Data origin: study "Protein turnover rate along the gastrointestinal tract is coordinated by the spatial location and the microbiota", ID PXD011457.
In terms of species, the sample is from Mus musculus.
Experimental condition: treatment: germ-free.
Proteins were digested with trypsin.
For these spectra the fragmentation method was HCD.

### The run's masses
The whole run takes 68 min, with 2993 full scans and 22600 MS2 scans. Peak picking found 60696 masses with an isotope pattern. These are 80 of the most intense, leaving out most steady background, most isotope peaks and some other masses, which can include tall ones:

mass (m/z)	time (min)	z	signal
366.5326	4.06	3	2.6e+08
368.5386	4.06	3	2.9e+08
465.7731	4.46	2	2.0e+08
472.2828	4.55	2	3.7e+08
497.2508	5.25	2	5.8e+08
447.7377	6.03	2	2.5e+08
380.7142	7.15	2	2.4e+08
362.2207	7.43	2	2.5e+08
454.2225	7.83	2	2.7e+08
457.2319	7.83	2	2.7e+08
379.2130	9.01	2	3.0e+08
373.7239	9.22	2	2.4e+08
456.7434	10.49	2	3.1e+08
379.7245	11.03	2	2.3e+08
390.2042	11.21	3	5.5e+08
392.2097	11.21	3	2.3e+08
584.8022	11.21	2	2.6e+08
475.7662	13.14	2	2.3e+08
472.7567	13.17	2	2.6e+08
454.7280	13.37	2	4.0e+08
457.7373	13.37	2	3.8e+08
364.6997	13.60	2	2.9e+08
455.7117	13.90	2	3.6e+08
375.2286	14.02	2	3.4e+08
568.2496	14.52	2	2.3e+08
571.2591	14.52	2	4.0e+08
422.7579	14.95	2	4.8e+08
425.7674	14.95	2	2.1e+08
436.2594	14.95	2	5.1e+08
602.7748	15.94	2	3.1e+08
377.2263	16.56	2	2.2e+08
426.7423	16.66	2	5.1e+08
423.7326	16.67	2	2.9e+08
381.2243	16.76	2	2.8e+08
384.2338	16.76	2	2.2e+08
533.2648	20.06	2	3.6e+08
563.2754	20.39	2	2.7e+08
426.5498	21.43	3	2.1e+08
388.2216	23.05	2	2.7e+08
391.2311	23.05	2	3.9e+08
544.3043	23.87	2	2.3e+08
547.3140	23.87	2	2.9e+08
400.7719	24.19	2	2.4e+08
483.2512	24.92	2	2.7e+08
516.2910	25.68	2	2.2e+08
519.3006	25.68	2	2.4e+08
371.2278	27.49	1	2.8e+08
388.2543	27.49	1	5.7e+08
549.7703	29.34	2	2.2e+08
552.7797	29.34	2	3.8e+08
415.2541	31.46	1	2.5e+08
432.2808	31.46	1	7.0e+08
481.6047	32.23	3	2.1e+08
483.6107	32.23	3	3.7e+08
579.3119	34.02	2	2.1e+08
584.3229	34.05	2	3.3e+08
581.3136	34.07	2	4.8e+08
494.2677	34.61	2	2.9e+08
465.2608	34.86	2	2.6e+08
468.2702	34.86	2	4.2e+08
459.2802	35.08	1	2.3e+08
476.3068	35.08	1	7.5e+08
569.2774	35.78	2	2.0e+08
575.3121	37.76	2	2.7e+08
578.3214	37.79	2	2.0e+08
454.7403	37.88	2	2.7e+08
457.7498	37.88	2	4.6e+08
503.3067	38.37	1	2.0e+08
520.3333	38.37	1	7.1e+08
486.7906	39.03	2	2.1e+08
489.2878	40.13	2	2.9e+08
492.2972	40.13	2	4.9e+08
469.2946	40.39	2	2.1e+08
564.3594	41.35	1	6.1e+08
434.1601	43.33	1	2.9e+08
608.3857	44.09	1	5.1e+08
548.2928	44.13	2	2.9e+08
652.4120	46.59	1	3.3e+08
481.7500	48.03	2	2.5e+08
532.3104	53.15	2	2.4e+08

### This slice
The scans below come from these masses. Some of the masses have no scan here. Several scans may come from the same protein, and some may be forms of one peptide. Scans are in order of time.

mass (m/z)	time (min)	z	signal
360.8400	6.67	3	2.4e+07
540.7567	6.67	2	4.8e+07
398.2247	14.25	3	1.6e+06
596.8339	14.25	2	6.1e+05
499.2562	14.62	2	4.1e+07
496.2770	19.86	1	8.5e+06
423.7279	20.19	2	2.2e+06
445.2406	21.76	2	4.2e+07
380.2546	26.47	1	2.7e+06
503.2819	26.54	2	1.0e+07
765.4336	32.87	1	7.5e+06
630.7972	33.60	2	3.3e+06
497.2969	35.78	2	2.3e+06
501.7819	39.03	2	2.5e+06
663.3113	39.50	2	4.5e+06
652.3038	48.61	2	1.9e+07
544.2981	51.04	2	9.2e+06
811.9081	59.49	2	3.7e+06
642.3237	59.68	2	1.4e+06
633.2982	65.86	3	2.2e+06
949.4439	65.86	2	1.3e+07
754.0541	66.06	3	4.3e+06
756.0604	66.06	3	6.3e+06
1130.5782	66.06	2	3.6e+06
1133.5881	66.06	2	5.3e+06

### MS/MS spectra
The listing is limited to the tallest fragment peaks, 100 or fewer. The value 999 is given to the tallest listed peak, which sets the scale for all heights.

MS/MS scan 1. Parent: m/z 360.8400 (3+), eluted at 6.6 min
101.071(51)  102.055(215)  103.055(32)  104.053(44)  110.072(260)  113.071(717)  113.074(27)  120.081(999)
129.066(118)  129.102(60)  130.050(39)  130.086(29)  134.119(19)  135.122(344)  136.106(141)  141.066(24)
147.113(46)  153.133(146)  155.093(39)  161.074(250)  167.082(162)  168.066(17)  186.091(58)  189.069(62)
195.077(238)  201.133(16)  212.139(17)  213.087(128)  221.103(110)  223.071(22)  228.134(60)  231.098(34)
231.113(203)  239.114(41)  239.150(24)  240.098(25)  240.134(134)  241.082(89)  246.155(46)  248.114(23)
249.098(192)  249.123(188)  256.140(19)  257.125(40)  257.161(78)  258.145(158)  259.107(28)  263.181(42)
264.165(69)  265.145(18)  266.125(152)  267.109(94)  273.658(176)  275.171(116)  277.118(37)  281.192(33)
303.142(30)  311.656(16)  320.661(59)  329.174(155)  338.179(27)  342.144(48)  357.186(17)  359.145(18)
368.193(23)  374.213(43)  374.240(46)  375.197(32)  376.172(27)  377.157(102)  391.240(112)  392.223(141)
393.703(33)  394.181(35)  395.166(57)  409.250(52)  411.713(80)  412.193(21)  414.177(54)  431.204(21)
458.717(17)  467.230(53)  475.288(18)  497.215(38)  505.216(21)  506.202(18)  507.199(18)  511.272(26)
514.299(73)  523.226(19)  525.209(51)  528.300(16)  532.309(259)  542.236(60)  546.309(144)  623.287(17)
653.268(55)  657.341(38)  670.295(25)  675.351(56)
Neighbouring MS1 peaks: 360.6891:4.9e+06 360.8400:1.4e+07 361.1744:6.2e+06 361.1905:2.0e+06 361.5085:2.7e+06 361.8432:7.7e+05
What it could be:
1. EEFEHQQK[Label:13C(6)], confident
From: Heat shock cognate 71 kDa protein (Hspa8, P63017)
Annotation: 101.07 is imm. Q; 102.06 is a1; 110.07 is imm. H; 120.08 is imm. F; 135.12 is y1-H2O; 136.11 is y1-NH3; 153.13 is y1; 231.10 is a2; 241.08 is b2-H2O; 263.18 is y2-H2O; 264.17 is y2-NH3; 265.15 is y4-NH3^2+; 273.66 is y4^2+; 281.19 is y2; 329.17 is y5-H2O^2+; 338.18 is y5^2+; 377.16 is internal EHQ-H2O; 391.24 is y3-H2O; 392.22 is y3-NH3; 394.18 is internal HQQ; 395.17 is internal EHQ; 409.25 is y3; 411.71 is y6^2+; 414.18 is internal FEH; 467.23 is y7-H2O^2+; 523.23 is internal EHQQ; 528.30 is y4-H2O; 542.24 is internal FEHQ; 546.31 is y4; 657.34 is y5-H2O; 675.35 is y5

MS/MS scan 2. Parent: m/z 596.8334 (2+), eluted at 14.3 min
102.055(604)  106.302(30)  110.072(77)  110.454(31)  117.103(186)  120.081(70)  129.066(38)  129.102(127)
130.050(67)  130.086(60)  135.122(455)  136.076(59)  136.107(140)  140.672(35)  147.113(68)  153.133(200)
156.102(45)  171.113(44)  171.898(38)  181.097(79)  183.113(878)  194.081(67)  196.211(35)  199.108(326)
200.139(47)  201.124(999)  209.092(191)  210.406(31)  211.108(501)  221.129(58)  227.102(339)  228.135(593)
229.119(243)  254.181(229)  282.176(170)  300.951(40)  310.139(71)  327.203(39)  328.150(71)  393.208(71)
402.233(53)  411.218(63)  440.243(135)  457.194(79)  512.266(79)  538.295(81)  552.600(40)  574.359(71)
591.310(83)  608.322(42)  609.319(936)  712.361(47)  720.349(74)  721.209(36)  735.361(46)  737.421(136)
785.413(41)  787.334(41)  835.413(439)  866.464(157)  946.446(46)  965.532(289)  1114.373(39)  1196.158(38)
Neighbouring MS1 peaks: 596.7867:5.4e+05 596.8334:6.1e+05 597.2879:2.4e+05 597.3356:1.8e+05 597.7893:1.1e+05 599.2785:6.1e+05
What it could be:
1. VQVEYK[Label:13C(6)]GETK[Label:13C(6)], confident
From: Heat shock cognate 71 kDa protein (Hspa8, P63017)
Annotation: 102.06 is imm. E; 135.12 is y1-H2O; 136.08 is imm. Y; 136.11 is y1-NH3; 153.13 is y1; 200.14 is a2; 211.11 is b2-NH3; 228.14 is b2; 254.18 is y2; 327.20 is b3; 440.24 is y4; 538.30 is y9-H2O^2+; 574.36 is y5; 737.42 is y6; 866.46 is y7; 965.53 is y8

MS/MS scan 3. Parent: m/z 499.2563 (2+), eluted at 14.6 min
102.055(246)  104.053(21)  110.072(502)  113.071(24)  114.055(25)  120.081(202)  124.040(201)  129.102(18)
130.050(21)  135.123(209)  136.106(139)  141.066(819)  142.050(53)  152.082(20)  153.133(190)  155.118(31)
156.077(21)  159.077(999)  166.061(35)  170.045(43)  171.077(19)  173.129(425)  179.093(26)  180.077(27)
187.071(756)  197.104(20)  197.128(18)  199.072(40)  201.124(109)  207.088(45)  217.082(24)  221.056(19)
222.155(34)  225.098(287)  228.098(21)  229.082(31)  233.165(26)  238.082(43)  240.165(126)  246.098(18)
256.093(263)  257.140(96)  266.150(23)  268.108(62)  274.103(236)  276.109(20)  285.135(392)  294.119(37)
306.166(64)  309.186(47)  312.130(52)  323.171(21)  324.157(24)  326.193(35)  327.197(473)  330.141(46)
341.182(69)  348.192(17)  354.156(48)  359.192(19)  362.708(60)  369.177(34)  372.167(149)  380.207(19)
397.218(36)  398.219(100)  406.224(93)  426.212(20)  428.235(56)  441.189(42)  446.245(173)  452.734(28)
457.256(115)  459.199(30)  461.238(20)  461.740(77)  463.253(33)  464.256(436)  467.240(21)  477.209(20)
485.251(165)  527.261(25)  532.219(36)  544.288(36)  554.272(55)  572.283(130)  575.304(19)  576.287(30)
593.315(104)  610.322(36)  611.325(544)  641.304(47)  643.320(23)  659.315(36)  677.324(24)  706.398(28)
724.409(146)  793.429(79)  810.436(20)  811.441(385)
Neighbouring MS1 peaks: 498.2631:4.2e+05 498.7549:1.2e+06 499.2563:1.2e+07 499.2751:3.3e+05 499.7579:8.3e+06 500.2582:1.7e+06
What it could be:
1. GESLFHSSK[Label:13C(6)], confident
From: Epithelial cell adhesion molecule (Epcam, Q99JW5)
Annotation: 102.06 is imm. E; 110.07 is imm. H; 120.08 is imm. F; 135.12 is y1-H2O; 136.11 is y1-NH3; 153.13 is y1; 159.08 is a2; 173.13 is internal SL-CO; 187.07 is b2; 197.10 is internal HS-CO; 199.07 is internal ES-H2O; 201.12 is internal SL; 207.09 is internal HS-H2O; 217.08 is internal ES; 222.16 is y2-H2O; 225.10 is internal HS; 240.17 is y2; 256.09 is b3-H2O; 257.14 is internal FH-CO; 274.10 is b3; 285.14 is internal FH; 294.12 is internal HSS-H2O; 306.17 is y5^2+; 309.19 is y3-H2O; 312.13 is internal HSS; 327.20 is y3; 348.19 is internal SLF; 354.16 is internal FHS-H2O; 362.71 is y6^2+; 369.18 is b4-H2O; 372.17 is internal FHS; 397.22 is y7-H2O^2+; 398.22 is internal LFH; 406.22 is y7^2+; 446.25 is y4-H2O; 459.20 is internal FHSS; 461.74 is y8-H2O^2+; 464.26 is y4; 485.25 is internal SLFH; 593.32 is y5-H2O; 611.33 is y5; 706.40 is y6-H2O; 724.41 is y6; 793.43 is y7-H2O; 811.44 is y7

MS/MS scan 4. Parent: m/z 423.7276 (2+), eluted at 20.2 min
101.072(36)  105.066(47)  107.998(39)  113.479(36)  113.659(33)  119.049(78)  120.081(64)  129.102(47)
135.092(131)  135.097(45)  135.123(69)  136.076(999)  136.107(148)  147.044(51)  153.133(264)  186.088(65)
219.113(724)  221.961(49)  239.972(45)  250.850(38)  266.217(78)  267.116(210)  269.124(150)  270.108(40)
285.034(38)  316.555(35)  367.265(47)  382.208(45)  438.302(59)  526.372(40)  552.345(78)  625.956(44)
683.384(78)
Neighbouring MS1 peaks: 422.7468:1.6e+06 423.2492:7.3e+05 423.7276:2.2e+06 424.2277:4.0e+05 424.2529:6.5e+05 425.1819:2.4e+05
What it could be:
1. YMNATLK[Label:13C(6)], confident
From: BAR/IMD domain-containing adapter protein 2-like 1 (Baiap2l1, Q9DBJ3)
Annotation: 135.12 is y1-H2O; 136.08 is imm. Y; 136.11 is y1-NH3; 153.13 is y1; 186.09 is internal NA; 266.22 is y2; 267.12 is a2; 367.27 is y3; 438.30 is y4; 552.35 is y5; 683.38 is y6

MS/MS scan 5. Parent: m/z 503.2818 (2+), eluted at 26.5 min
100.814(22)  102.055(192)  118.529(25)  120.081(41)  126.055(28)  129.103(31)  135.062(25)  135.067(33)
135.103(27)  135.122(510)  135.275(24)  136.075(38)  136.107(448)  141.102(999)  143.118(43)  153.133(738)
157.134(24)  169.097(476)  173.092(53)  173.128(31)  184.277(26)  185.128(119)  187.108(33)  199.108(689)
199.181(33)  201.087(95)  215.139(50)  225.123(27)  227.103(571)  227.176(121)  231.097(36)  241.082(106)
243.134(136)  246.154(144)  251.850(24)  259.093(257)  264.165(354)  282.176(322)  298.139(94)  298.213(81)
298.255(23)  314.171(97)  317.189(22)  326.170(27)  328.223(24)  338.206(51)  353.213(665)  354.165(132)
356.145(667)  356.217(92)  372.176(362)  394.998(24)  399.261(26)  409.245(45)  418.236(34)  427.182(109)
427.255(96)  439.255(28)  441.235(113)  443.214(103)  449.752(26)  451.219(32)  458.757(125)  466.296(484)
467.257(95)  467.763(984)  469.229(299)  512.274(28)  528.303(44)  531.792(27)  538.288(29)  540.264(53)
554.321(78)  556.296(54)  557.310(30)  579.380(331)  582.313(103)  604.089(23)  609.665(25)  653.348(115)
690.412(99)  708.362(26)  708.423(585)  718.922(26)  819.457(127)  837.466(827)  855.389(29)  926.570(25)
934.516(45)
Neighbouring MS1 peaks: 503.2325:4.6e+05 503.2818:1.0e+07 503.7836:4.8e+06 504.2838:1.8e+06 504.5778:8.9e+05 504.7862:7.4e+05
What it could be:
1. APEEILAEK[Label:13C(6)], confident
From: Liver carboxylesterase 1 (Ces1, Q8VCC2) (or a close relative)
Annotation: 102.06 is imm. E; 135.12 is y1-H2O; 136.11 is y1-NH3; 141.10 is a2; 153.13 is y1; 157.13 is internal LA-CO; 169.10 is b2; 173.09 is internal AE-CO; 185.13 is internal LA; 199.11 is internal PE-CO; 199.18 is internal IL-CO; 201.09 is internal AE; 215.14 is internal EI-CO; 225.12 is internal EI-H2O; 227.10 is internal PE; 227.18 is internal IL; 231.10 is internal EE-CO; 241.08 is internal EE-H2O; 243.13 is internal EI; 259.09 is internal EE; 264.17 is y2-H2O; 282.18 is y2; 298.14 is b3; 298.21 is internal ILA; 314.17 is internal LAE; 338.21 is internal EIL-H2O; 353.21 is y3; 354.17 is internal EEI-H2O; 356.15 is internal PEE; 356.22 is internal EIL; 372.18 is internal EEI; 427.18 is b4; 427.26 is internal EILA; 458.76 is y8-H2O^2+; 466.30 is y4; 467.76 is y8^2+; 469.23 is internal PEEI; 512.27 is a5; 540.26 is b5; 579.38 is y5; 582.31 is internal PEEIL; 653.35 is b6; 690.41 is y6-H2O; 708.42 is y6; 819.46 is y7-H2O; 837.47 is y7; 934.52 is y8

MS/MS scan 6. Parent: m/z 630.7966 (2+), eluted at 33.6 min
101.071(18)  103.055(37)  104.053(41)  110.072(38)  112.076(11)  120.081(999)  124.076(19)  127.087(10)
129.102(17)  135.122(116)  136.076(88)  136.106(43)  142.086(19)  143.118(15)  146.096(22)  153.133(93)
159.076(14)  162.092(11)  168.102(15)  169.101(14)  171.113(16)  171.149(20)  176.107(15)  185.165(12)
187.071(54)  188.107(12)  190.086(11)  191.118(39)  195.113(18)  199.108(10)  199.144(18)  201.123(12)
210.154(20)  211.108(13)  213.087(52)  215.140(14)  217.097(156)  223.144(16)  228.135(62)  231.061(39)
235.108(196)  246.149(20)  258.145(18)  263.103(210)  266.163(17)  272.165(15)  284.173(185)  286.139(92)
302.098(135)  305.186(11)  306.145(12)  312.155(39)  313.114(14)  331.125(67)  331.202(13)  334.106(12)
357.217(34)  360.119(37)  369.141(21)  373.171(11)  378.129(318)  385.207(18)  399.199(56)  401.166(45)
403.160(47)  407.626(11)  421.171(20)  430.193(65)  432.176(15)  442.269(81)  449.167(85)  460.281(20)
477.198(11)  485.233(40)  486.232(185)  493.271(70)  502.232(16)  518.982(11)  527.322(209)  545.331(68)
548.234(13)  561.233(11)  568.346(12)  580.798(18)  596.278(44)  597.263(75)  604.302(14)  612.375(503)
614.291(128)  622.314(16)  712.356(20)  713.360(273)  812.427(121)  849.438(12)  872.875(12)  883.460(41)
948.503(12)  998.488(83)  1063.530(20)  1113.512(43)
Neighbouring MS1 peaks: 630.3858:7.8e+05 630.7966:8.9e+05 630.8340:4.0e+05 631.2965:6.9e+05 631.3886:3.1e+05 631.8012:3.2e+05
What it could be:
1. FDDAVVQSDMK[Label:13C(6)], confident
From: Heat shock cognate 71 kDa protein (Hspa8, P63017)
Annotation: 101.07 is imm. Q; 104.05 is imm. M; 120.08 is imm. F; 135.12 is y1-H2O; 136.11 is y1-NH3; 143.12 is internal AV-CO; 153.13 is y1; 159.08 is internal DA-CO; 171.11 is internal AV; 171.15 is internal VV-CO; 187.07 is internal DA; 199.14 is internal VV; 228.14 is internal VQ; 231.06 is internal DD; 235.11 is a2; 263.10 is b2; 266.16 is y2-H2O; 284.17 is y2; 286.14 is internal DAV; 302.10 is internal DDA; 313.11 is internal QSD-H2O; 331.13 is internal QSD; 334.11 is internal SDM; 360.12 is b3-H2O; 378.13 is b3; 385.21 is internal DAVV; 399.20 is y3; 401.17 is internal DDAV; 421.17 is a4; 430.19 is internal VQSD; 449.17 is b4; 486.23 is y4; 548.23 is b5; 596.28 is y5-H2O; 597.26 is y5-NH3; 614.29 is y5; 713.36 is y6; 812.43 is y7; 883.46 is y8; 998.49 is y9; 1113.51 is y10

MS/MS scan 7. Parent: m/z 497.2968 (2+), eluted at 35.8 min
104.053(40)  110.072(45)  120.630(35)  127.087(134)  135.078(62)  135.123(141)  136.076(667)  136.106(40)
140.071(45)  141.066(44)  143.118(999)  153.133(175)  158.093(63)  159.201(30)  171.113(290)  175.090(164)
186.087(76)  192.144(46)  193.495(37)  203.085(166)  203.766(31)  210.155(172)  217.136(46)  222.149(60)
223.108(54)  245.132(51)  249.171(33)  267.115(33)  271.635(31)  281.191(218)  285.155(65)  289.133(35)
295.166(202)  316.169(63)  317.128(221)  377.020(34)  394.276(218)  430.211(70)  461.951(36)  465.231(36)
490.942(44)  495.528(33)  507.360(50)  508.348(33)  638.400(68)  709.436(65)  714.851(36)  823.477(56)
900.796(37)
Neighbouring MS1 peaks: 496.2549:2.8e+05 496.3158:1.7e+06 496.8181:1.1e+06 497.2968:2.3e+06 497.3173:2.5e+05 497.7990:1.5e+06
What it could be:
1. AVNAMILAGK[Label:13C(6)], confident
From: BAR/IMD domain-containing adapter protein 2-like 1 (Baiap2l1, Q9DBJ3)
Annotation: 104.05 is imm. M; 135.12 is y1-H2O; 136.11 is y1-NH3; 143.12 is a2; 153.13 is y1; 158.09 is internal NA-CO; 171.11 is b2; 175.09 is internal AM-CO; 186.09 is internal NA; 192.14 is y2-H2O; 203.09 is internal AM; 210.16 is y2; 217.14 is internal MI-CO; 245.13 is internal MI; 281.19 is y3; 285.16 is b3; 316.17 is internal AMI; 317.13 is internal NAM; 394.28 is y4; 430.21 is internal NAMI; 507.36 is y5; 638.40 is y6; 709.44 is y7; 823.48 is y8

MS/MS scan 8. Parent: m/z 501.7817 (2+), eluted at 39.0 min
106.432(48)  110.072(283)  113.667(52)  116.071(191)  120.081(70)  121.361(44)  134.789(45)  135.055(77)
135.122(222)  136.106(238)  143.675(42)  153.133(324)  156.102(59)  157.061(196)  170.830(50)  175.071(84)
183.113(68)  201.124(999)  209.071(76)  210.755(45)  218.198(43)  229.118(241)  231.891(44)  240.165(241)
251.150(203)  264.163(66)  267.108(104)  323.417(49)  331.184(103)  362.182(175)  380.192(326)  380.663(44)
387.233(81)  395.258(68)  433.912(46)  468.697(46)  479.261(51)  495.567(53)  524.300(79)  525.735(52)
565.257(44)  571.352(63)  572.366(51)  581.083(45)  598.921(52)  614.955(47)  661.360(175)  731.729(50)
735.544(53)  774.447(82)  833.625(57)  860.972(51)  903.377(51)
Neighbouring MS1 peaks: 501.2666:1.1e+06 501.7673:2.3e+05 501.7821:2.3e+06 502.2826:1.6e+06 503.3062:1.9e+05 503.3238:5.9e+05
What it could be:
1. DIIHELEK[Label:13C(6)], confident
From: BAR/IMD domain-containing adapter protein 2-like 1 (Baiap2l1, Q9DBJ3)
Annotation: 110.07 is imm. H; 135.12 is y1-H2O; 136.11 is y1-NH3; 153.13 is y1; 201.12 is a2; 229.12 is b2; 251.15 is internal IH; 264.16 is y2-H2O; 267.11 is internal HE; 331.18 is y5^2+; 362.18 is internal IHE-H2O; 380.19 is internal IHE; 395.26 is y3; 479.26 is b4; 524.30 is y4; 661.36 is y5; 774.45 is y6

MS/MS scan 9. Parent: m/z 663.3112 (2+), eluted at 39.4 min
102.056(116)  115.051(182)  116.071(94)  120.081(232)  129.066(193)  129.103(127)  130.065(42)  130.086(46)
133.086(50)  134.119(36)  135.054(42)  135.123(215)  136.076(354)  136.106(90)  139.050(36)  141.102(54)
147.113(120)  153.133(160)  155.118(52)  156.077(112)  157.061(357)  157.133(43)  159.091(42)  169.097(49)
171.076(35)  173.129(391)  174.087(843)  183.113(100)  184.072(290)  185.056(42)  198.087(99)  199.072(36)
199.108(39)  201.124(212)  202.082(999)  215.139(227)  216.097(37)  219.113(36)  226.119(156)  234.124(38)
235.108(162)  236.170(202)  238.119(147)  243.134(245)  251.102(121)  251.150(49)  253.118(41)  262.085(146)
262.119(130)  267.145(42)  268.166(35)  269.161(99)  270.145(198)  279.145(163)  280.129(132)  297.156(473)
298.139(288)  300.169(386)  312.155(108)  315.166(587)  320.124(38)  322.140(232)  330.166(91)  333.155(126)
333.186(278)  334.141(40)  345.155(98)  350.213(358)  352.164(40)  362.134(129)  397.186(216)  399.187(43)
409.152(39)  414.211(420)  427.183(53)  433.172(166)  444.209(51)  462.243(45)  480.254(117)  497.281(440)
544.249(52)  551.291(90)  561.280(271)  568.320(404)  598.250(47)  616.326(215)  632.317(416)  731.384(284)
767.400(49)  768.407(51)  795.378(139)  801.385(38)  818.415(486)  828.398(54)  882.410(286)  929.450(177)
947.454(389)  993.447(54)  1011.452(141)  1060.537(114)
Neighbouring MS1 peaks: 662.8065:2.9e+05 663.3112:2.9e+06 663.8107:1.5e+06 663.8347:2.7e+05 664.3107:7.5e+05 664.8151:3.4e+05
What it could be:
1. NSLESYAFNM[Oxidation]K[Label:13C(6)], confident
From: Heat shock cognate 71 kDa protein (Hspa8, P63017)
Annotation: 102.06 is imm. E; 120.08 is imm. F; 135.12 is y1-H2O; 136.08 is imm. Y; 136.11 is y1-NH3; 153.13 is y1; 173.13 is internal SL-CO; 174.09 is a2; 183.11 is internal SL-H2O; 184.07 is b2-H2O; 185.06 is b2-NH3; 201.12 is internal SL; 202.08 is b2; 215.14 is internal LE-CO; 219.11 is internal AF; 234.12 is internal FN-CO; 235.11 is internal YA; 236.17 is y2-CH4SO; 243.13 is internal LE; 251.10 is internal SY; 262.09 is internal NM[Oxidation]; 262.12 is internal FN; 297.16 is b3-H2O; 298.14 is b3-NH3; 300.17 is y2; 312.16 is internal SLE-H2O; 315.17 is b3; 322.14 is internal SYA; 330.17 is internal SLE; 333.16 is internal AFN; 350.21 is y3-CH4SO; 397.19 is y3-NH3; 409.15 is internal FNM[Oxidation]; 414.21 is y3; 427.18 is b4-NH3; 444.21 is b4; 497.28 is y4-CH4SO; 544.25 is y4-NH3; 561.28 is y4; 568.32 is y5-CH4SO; 632.32 is y5; 731.38 is y6-CH4SO; 795.38 is y6; 818.42 is y7-CH4SO; 882.41 is y7; 947.45 is y8-CH4SO; 993.45 is y8-H2O; 1011.45 is y8; 1060.54 is y9-CH4SO

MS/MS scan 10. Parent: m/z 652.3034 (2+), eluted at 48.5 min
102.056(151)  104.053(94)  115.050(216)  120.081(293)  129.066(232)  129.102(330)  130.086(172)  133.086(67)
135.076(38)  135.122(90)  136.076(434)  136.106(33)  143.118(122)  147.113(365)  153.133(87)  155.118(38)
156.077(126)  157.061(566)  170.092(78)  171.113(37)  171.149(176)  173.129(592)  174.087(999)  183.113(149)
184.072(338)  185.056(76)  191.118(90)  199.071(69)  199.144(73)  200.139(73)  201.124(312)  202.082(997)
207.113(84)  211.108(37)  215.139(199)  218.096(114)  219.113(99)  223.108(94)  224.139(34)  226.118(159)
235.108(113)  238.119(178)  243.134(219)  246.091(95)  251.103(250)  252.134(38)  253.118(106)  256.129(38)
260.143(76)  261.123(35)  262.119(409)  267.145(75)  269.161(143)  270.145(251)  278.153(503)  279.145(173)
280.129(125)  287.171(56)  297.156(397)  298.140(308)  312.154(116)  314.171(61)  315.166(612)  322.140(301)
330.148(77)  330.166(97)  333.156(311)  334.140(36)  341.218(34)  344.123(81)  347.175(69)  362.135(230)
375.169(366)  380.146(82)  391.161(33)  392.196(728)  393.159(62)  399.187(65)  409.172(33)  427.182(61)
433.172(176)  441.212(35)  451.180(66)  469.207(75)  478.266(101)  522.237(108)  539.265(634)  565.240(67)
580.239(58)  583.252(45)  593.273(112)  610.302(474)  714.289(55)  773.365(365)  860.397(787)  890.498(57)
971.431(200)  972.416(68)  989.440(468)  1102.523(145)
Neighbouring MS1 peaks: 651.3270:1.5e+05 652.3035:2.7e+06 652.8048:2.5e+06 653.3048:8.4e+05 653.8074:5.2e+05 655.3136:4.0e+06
Relative to scan 9, the neutral mass is about 22.02 Da lighter. Shared peaks include scan 9's b2 and b3. Shifted by that mass: scan 9's y2 to 278.15, y3 to 392.20, y4 to 539.27, y5 to 610.30, y6 to 773.37.
What it could be:
1. NSLESYAFNMK, confident
From: Heat shock cognate 71 kDa protein (Hspa8, P63017)
Annotation: 102.06 is imm. E; 104.05 is imm. M; 120.08 is imm. F; 129.10 is y1-H2O; 130.09 is y1-NH3; 136.08 is imm. Y; 147.11 is y1; 173.13 is internal SL-CO; 174.09 is a2; 183.11 is internal SL-H2O; 184.07 is b2-H2O; 185.06 is b2-NH3; 191.12 is internal AF-CO; 201.12 is internal SL; 202.08 is b2; 207.11 is internal YA-CO; 215.14 is internal LE-CO; 218.10 is internal NM-CO; 219.11 is internal AF; 223.11 is internal SY-CO; 235.11 is internal YA; 243.13 is internal LE; 246.09 is internal NM; 251.10 is internal SY; 260.14 is y2-H2O; 261.12 is y2-NH3; 262.12 is internal FN; 278.15 is y2; 287.17 is a3; 297.16 is b3-H2O; 298.14 is b3-NH3; 312.15 is internal SLE-H2O; 315.17 is b3; 322.14 is internal SYA; 330.17 is internal SLE; 333.16 is internal AFN; 362.14 is internal ESY-H2O; 375.17 is y3-NH3; 380.15 is internal ESY; 392.20 is y3; 393.16 is internal FNM; 427.18 is b4-NH3; 451.18 is internal ESYA; 469.21 is internal SYAF; 522.24 is y4-NH3; 539.27 is y4; 593.27 is y5-NH3; 610.30 is y5; 773.37 is y6; 860.40 is y7; 971.43 is y8-H2O; 972.42 is y8-NH3; 989.44 is y8; 1102.52 is y9

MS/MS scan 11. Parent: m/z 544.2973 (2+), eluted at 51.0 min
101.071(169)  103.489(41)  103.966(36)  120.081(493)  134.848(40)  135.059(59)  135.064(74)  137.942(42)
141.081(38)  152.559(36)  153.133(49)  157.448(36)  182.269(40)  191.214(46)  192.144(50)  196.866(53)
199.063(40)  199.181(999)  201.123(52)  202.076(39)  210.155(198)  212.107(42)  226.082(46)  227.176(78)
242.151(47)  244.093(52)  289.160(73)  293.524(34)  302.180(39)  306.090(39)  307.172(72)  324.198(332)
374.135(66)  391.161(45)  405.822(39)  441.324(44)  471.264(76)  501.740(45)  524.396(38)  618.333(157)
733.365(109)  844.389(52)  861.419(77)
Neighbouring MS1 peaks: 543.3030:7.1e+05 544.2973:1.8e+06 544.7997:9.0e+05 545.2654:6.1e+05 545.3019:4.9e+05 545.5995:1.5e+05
What it could be:
1. LLQDFFNGK[Label:13C(6)], confident
From: Heat shock cognate 71 kDa protein (Hspa8, P63017) (or a close relative)
Annotation: 101.07 is imm. Q; 120.08 is imm. F; 153.13 is y1; 192.14 is y2-H2O; 199.18 is a2; 210.16 is y2; 227.18 is b2; 242.15 is internal LQ; 244.09 is internal QD; 307.17 is y3-NH3; 324.20 is y3; 391.16 is internal QDF; 471.26 is y4; 618.33 is y5; 733.37 is y6; 844.39 is y7-NH3; 861.42 is y7

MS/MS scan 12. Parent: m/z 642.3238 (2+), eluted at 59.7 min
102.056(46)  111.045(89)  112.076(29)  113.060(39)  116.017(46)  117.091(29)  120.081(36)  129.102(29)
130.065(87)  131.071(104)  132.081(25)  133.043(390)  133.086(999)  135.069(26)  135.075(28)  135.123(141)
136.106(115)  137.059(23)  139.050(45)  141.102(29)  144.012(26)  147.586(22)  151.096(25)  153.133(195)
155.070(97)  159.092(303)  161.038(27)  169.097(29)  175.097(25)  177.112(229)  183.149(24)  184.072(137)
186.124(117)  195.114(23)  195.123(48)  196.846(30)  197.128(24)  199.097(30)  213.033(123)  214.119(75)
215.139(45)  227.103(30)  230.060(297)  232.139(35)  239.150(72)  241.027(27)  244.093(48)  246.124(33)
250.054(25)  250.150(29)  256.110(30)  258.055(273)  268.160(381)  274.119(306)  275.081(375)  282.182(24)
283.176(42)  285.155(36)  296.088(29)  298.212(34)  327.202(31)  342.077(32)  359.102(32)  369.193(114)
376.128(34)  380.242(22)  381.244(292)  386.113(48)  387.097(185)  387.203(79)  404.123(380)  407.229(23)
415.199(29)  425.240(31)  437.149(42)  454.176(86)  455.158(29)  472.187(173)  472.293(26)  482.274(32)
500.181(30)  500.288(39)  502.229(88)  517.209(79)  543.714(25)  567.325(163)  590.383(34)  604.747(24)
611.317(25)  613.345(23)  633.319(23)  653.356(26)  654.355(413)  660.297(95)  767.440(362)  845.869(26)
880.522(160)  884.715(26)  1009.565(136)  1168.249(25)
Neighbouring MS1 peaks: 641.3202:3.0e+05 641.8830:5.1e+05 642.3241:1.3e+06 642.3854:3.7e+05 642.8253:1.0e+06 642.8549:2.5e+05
What it could be:
1. C[Carbamidomethyl]NEIISWLDK[Label:13C(6)], confident
From: Heat shock cognate 71 kDa protein (Hspa8, P63017)
Annotation: 102.06 is imm. E; 133.04 is a1; 135.12 is y1-H2O; 136.11 is y1-NH3; 153.13 is y1; 159.09 is imm. W; 244.09 is internal NE; 246.12 is internal SW-CO; 250.15 is y2-H2O; 256.11 is internal SW-H2O; 258.06 is b2-NH3; 268.16 is y2; 274.12 is internal SW; 275.08 is b2; 369.19 is internal ISW-H2O; 376.13 is a3; 381.24 is y3; 386.11 is b3-H2O; 387.10 is b3-NH3; 387.20 is internal ISW; 404.12 is b3; 415.20 is internal WLD; 500.18 is b4-NH3; 500.29 is internal IISW; 502.23 is internal SWLD; 517.21 is b4; 567.33 is y4; 633.32 is parent-H2O^2+; 654.36 is y5; 767.44 is y6; 880.52 is y7; 1009.57 is y8

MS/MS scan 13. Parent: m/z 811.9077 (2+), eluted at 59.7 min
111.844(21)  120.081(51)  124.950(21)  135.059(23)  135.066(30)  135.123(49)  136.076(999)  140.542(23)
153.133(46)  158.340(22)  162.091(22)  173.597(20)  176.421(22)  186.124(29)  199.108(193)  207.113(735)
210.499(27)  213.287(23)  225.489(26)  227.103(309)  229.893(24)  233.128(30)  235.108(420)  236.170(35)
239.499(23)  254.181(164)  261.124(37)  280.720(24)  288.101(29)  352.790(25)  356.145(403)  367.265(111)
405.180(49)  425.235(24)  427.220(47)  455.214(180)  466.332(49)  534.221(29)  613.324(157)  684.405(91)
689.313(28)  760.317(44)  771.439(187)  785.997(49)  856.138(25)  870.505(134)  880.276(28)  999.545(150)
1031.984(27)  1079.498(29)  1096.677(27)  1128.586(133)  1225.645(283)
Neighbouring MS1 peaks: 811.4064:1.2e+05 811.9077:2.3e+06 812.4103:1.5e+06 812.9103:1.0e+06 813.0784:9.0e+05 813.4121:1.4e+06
What it could be:
1. SFYPEEVSSMVLTK[Label:13C(6)], confident
From: Heat shock cognate 71 kDa protein (Hspa8, P63017)
Annotation: 120.08 is imm. F; 135.12 is y1-H2O; 136.08 is imm. Y; 153.13 is y1; 199.11 is internal PE-CO; 207.11 is a2; 227.10 is internal PE; 233.13 is internal YP-CO; 235.11 is b2; 236.17 is y2-H2O; 254.18 is y2; 261.12 is internal YP; 356.15 is internal PEE; 367.27 is y3; 405.18 is internal VSSM; 455.21 is internal PEEV; 466.33 is y4; 613.32 is y11^2+; 684.41 is y6; 771.44 is y7; 870.51 is y8; 999.55 is y9; 1128.59 is y10; 1225.65 is y11

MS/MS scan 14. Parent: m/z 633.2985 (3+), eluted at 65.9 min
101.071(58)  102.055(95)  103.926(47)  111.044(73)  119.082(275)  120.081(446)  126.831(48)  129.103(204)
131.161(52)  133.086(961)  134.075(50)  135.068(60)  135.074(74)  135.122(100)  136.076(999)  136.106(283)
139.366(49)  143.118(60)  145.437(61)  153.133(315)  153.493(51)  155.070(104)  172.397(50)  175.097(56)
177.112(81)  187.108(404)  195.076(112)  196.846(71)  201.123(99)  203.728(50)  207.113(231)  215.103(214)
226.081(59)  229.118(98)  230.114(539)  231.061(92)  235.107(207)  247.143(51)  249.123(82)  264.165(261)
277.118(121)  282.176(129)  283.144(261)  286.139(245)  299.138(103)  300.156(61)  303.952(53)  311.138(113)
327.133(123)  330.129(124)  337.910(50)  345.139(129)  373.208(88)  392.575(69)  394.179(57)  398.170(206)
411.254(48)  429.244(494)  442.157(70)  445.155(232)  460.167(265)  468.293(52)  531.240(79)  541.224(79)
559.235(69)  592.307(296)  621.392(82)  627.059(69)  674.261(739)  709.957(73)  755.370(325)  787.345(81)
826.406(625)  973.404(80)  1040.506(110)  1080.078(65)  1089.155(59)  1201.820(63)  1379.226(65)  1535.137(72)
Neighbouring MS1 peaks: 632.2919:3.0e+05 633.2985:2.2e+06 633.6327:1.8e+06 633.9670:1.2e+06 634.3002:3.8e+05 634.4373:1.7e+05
What it could be:
1. TQDDVDIADVAYYFEK[Label:13C(6)], confident
From: Epithelial cell adhesion molecule (Epcam, Q99JW5)
Annotation: 101.07 is imm. Q; 102.06 is imm. E; 120.08 is imm. F; 135.12 is y1-H2O; 136.08 is imm. Y; 136.11 is y1-NH3; 153.13 is y1; 187.11 is internal DV-CO; 201.12 is internal DI-CO; 207.11 is internal AY-CO; 215.10 is internal DV; 229.12 is internal DI; 230.11 is b2; 231.06 is internal DD; 235.11 is internal AY; 249.12 is internal FE-CO; 264.17 is y2-H2O; 277.12 is internal FE; 282.18 is y2; 283.14 is internal YF-CO; 286.14 is internal ADV; 300.16 is internal DIA; 311.14 is internal YF; 327.13 is b3-H2O; 330.13 is internal DDV; 345.14 is b3; 398.17 is internal AYY; 429.24 is y3; 442.16 is b4-H2O; 445.16 is internal DDVD; 460.17 is b4; 531.24 is a5; 541.22 is b5-H2O; 559.24 is b5; 592.31 is y4; 674.26 is b6; 755.37 is y5; 787.35 is b7; 826.41 is y6; 973.40 is b9; 1040.51 is y8

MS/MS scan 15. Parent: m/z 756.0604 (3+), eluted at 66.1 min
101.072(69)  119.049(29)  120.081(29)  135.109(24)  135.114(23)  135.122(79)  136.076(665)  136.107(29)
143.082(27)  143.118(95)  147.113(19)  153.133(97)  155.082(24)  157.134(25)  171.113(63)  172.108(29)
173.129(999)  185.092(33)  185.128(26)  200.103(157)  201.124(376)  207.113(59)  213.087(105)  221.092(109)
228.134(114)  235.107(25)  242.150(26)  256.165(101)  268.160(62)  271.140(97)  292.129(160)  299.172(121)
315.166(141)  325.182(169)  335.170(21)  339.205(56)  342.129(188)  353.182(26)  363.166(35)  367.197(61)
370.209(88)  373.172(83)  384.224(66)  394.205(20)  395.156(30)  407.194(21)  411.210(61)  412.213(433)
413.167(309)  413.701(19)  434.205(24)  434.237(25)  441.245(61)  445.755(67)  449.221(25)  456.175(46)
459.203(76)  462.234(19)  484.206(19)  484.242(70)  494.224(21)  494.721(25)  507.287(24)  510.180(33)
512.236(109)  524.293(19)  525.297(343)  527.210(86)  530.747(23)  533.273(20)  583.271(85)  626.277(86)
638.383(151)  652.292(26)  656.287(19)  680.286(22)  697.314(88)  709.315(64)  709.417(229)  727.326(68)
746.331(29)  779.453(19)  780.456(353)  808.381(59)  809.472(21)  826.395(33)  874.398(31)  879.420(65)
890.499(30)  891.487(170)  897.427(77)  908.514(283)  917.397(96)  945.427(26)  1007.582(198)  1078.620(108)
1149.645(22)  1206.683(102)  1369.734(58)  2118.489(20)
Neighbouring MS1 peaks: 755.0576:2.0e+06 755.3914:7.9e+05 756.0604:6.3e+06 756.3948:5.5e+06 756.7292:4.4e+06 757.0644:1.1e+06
What it could be:
1. SINPDEAVAYGAAVQAAILSGDK[Label:13C(6)], confident
From: Heat shock cognate 71 kDa protein (Hspa8, P63017)
Annotation: 101.07 is imm. Q; 135.12 is y1-H2O; 136.08 is imm. Y; 136.11 is y1-NH3; 143.08 is internal AA; 143.12 is internal AV-CO; 153.13 is y1; 157.13 is internal AI-CO; 171.11 is internal AV; 172.11 is internal QA-CO; 173.13 is a2; 185.09 is internal PD-CO; 185.13 is internal AI; 200.10 is internal QA; 201.12 is b2; 207.11 is internal AY-CO; 213.09 is internal PD; 221.09 is internal YG; 228.13 is internal IN; 235.11 is internal AY; 242.15 is internal AVA; 256.17 is internal AAI; 268.16 is y2; 271.14 is internal QAA; 292.13 is internal AYG; 299.17 is internal AVQ; 315.17 is b3; 325.18 is y3; 342.13 is internal PDE; 363.17 is internal AYGA; 370.21 is internal AAVQ; 373.17 is internal LSGD; 384.22 is internal QAAI; 394.21 is b4-H2O; 413.17 is internal PDEA; 445.76 is y9-H2O^2+; 456.18 is internal NPDE; 507.29 is y5-H2O; 512.24 is internal PDEAV; 525.30 is y5; 583.27 is internal PDEAVA; 638.38 is y6; 656.29 is b6; 709.32 is b7-H2O; 709.42 is y7; 727.33 is b7; 780.46 is y8; 808.38 is b8-H2O; 826.40 is b8; 879.42 is b9-H2O; 890.50 is y9-H2O; 891.49 is y9-NH3; 897.43 is b9; 908.51 is y9; 1007.58 is y10; 1078.62 is y11; 1206.68 is y13; 1369.73 is y14

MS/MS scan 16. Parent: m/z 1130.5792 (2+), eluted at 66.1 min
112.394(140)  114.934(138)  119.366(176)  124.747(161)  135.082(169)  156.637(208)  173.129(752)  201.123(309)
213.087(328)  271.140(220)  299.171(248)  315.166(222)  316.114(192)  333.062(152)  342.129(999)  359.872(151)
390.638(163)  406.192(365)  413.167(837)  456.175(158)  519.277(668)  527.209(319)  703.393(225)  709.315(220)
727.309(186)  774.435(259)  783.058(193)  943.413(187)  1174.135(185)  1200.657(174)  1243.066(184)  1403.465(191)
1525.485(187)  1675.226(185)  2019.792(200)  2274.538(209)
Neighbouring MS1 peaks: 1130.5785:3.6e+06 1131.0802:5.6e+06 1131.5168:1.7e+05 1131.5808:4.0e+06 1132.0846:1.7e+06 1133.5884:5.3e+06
Against scan 15, this peptide measures about 6.02 Da lighter. Recurring here: that scan's b2 and b3. Shifted by that mass: scan 15's y5 to 519.28, y7 to 703.39, y8 to 774.44, y13 to 1200.66.
What it could be:
1. SINPDEAVAYGAAVQAAILSGDK, fairly confident
From: Heat shock cognate 71 kDa protein (Hspa8, P63017)
Annotation: 173.13 is a2; 201.12 is b2; 271.14 is internal QAA; 299.17 is internal AVQ; 315.17 is b3; 316.11 is internal DEA; 342.13 is internal PDE; 406.19 is y4; 413.17 is internal PDEA; 456.18 is internal NPDE; 519.28 is y5; 703.39 is y7; 709.32 is b7-H2O; 774.44 is y8; 1200.66 is y13

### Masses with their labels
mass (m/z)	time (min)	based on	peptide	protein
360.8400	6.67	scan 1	EEFEHQQK[Label:13C(6)]	Hspa8
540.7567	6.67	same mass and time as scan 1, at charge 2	EEFEHQQK[Label:13C(6)]	Hspa8
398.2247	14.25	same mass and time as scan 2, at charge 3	VQVEYK[Label:13C(6)]GETK[Label:13C(6)]	Hspa8
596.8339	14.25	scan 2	VQVEYK[Label:13C(6)]GETK[Label:13C(6)]	Hspa8
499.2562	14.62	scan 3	GESLFHSSK[Label:13C(6)]	Epcam
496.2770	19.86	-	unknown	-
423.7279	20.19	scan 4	YMNATLK[Label:13C(6)]	Baiap2l1
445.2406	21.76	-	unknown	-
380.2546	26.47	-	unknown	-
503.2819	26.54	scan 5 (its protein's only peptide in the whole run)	APEEILAEK[Label:13C(6)]	Ces1 (or a close relative) (rests on one peptide)
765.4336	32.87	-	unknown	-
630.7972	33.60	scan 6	FDDAVVQSDMK[Label:13C(6)]	Hspa8
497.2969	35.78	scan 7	AVNAMILAGK[Label:13C(6)]	Baiap2l1
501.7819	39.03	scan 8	DIIHELEK[Label:13C(6)]	Baiap2l1
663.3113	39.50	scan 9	NSLESYAFNM[Oxidation]K[Label:13C(6)]	Hspa8
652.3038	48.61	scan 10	NSLESYAFNMK	Hspa8
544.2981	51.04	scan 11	LLQDFFNGK[Label:13C(6)]	Hspa8 (or a close relative)
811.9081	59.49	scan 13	SFYPEEVSSMVLTK[Label:13C(6)]	Hspa8
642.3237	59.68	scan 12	C[Carbamidomethyl]NEIISWLDK[Label:13C(6)]	Hspa8
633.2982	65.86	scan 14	TQDDVDIADVAYYFEK[Label:13C(6)]	Epcam
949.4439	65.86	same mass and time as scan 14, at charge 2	TQDDVDIADVAYYFEK[Label:13C(6)]	Epcam
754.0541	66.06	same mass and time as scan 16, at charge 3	SINPDEAVAYGAAVQAAILSGDK	Hspa8
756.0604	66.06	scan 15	SINPDEAVAYGAAVQAAILSGDK[Label:13C(6)]	Hspa8
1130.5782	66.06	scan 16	SINPDEAVAYGAAVQAAILSGDK	Hspa8
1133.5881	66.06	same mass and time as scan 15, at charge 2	SINPDEAVAYGAAVQAAILSGDK[Label:13C(6)]	Hspa8

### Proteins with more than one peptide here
- Scans 1, 2, 6, 9, 10, 11, 12, 13, 15 and 16: 8 peptides of Heat shock cognate 71 kDa protein (Hspa8, P63017). These scans cover residues 78-88, 103-126, 349-357, 362-384, 540-550, 574-583 and 590-597 of its 646 residues. 1 of the peptides could also come from a close relative.
- Scans 3 and 14: 2 peptides of Epithelial cell adhesion molecule (Epcam, Q99JW5). These scans cover residues 203-218 and 222-230 of its 315 residues.
- Scans 4, 7 and 8: 3 peptides of BAR/IMD domain-containing adapter protein 2-like 1 (Baiap2l1, Q9DBJ3). These scans cover residues 40-49, 99-106 and 114-120 of its 514 residues.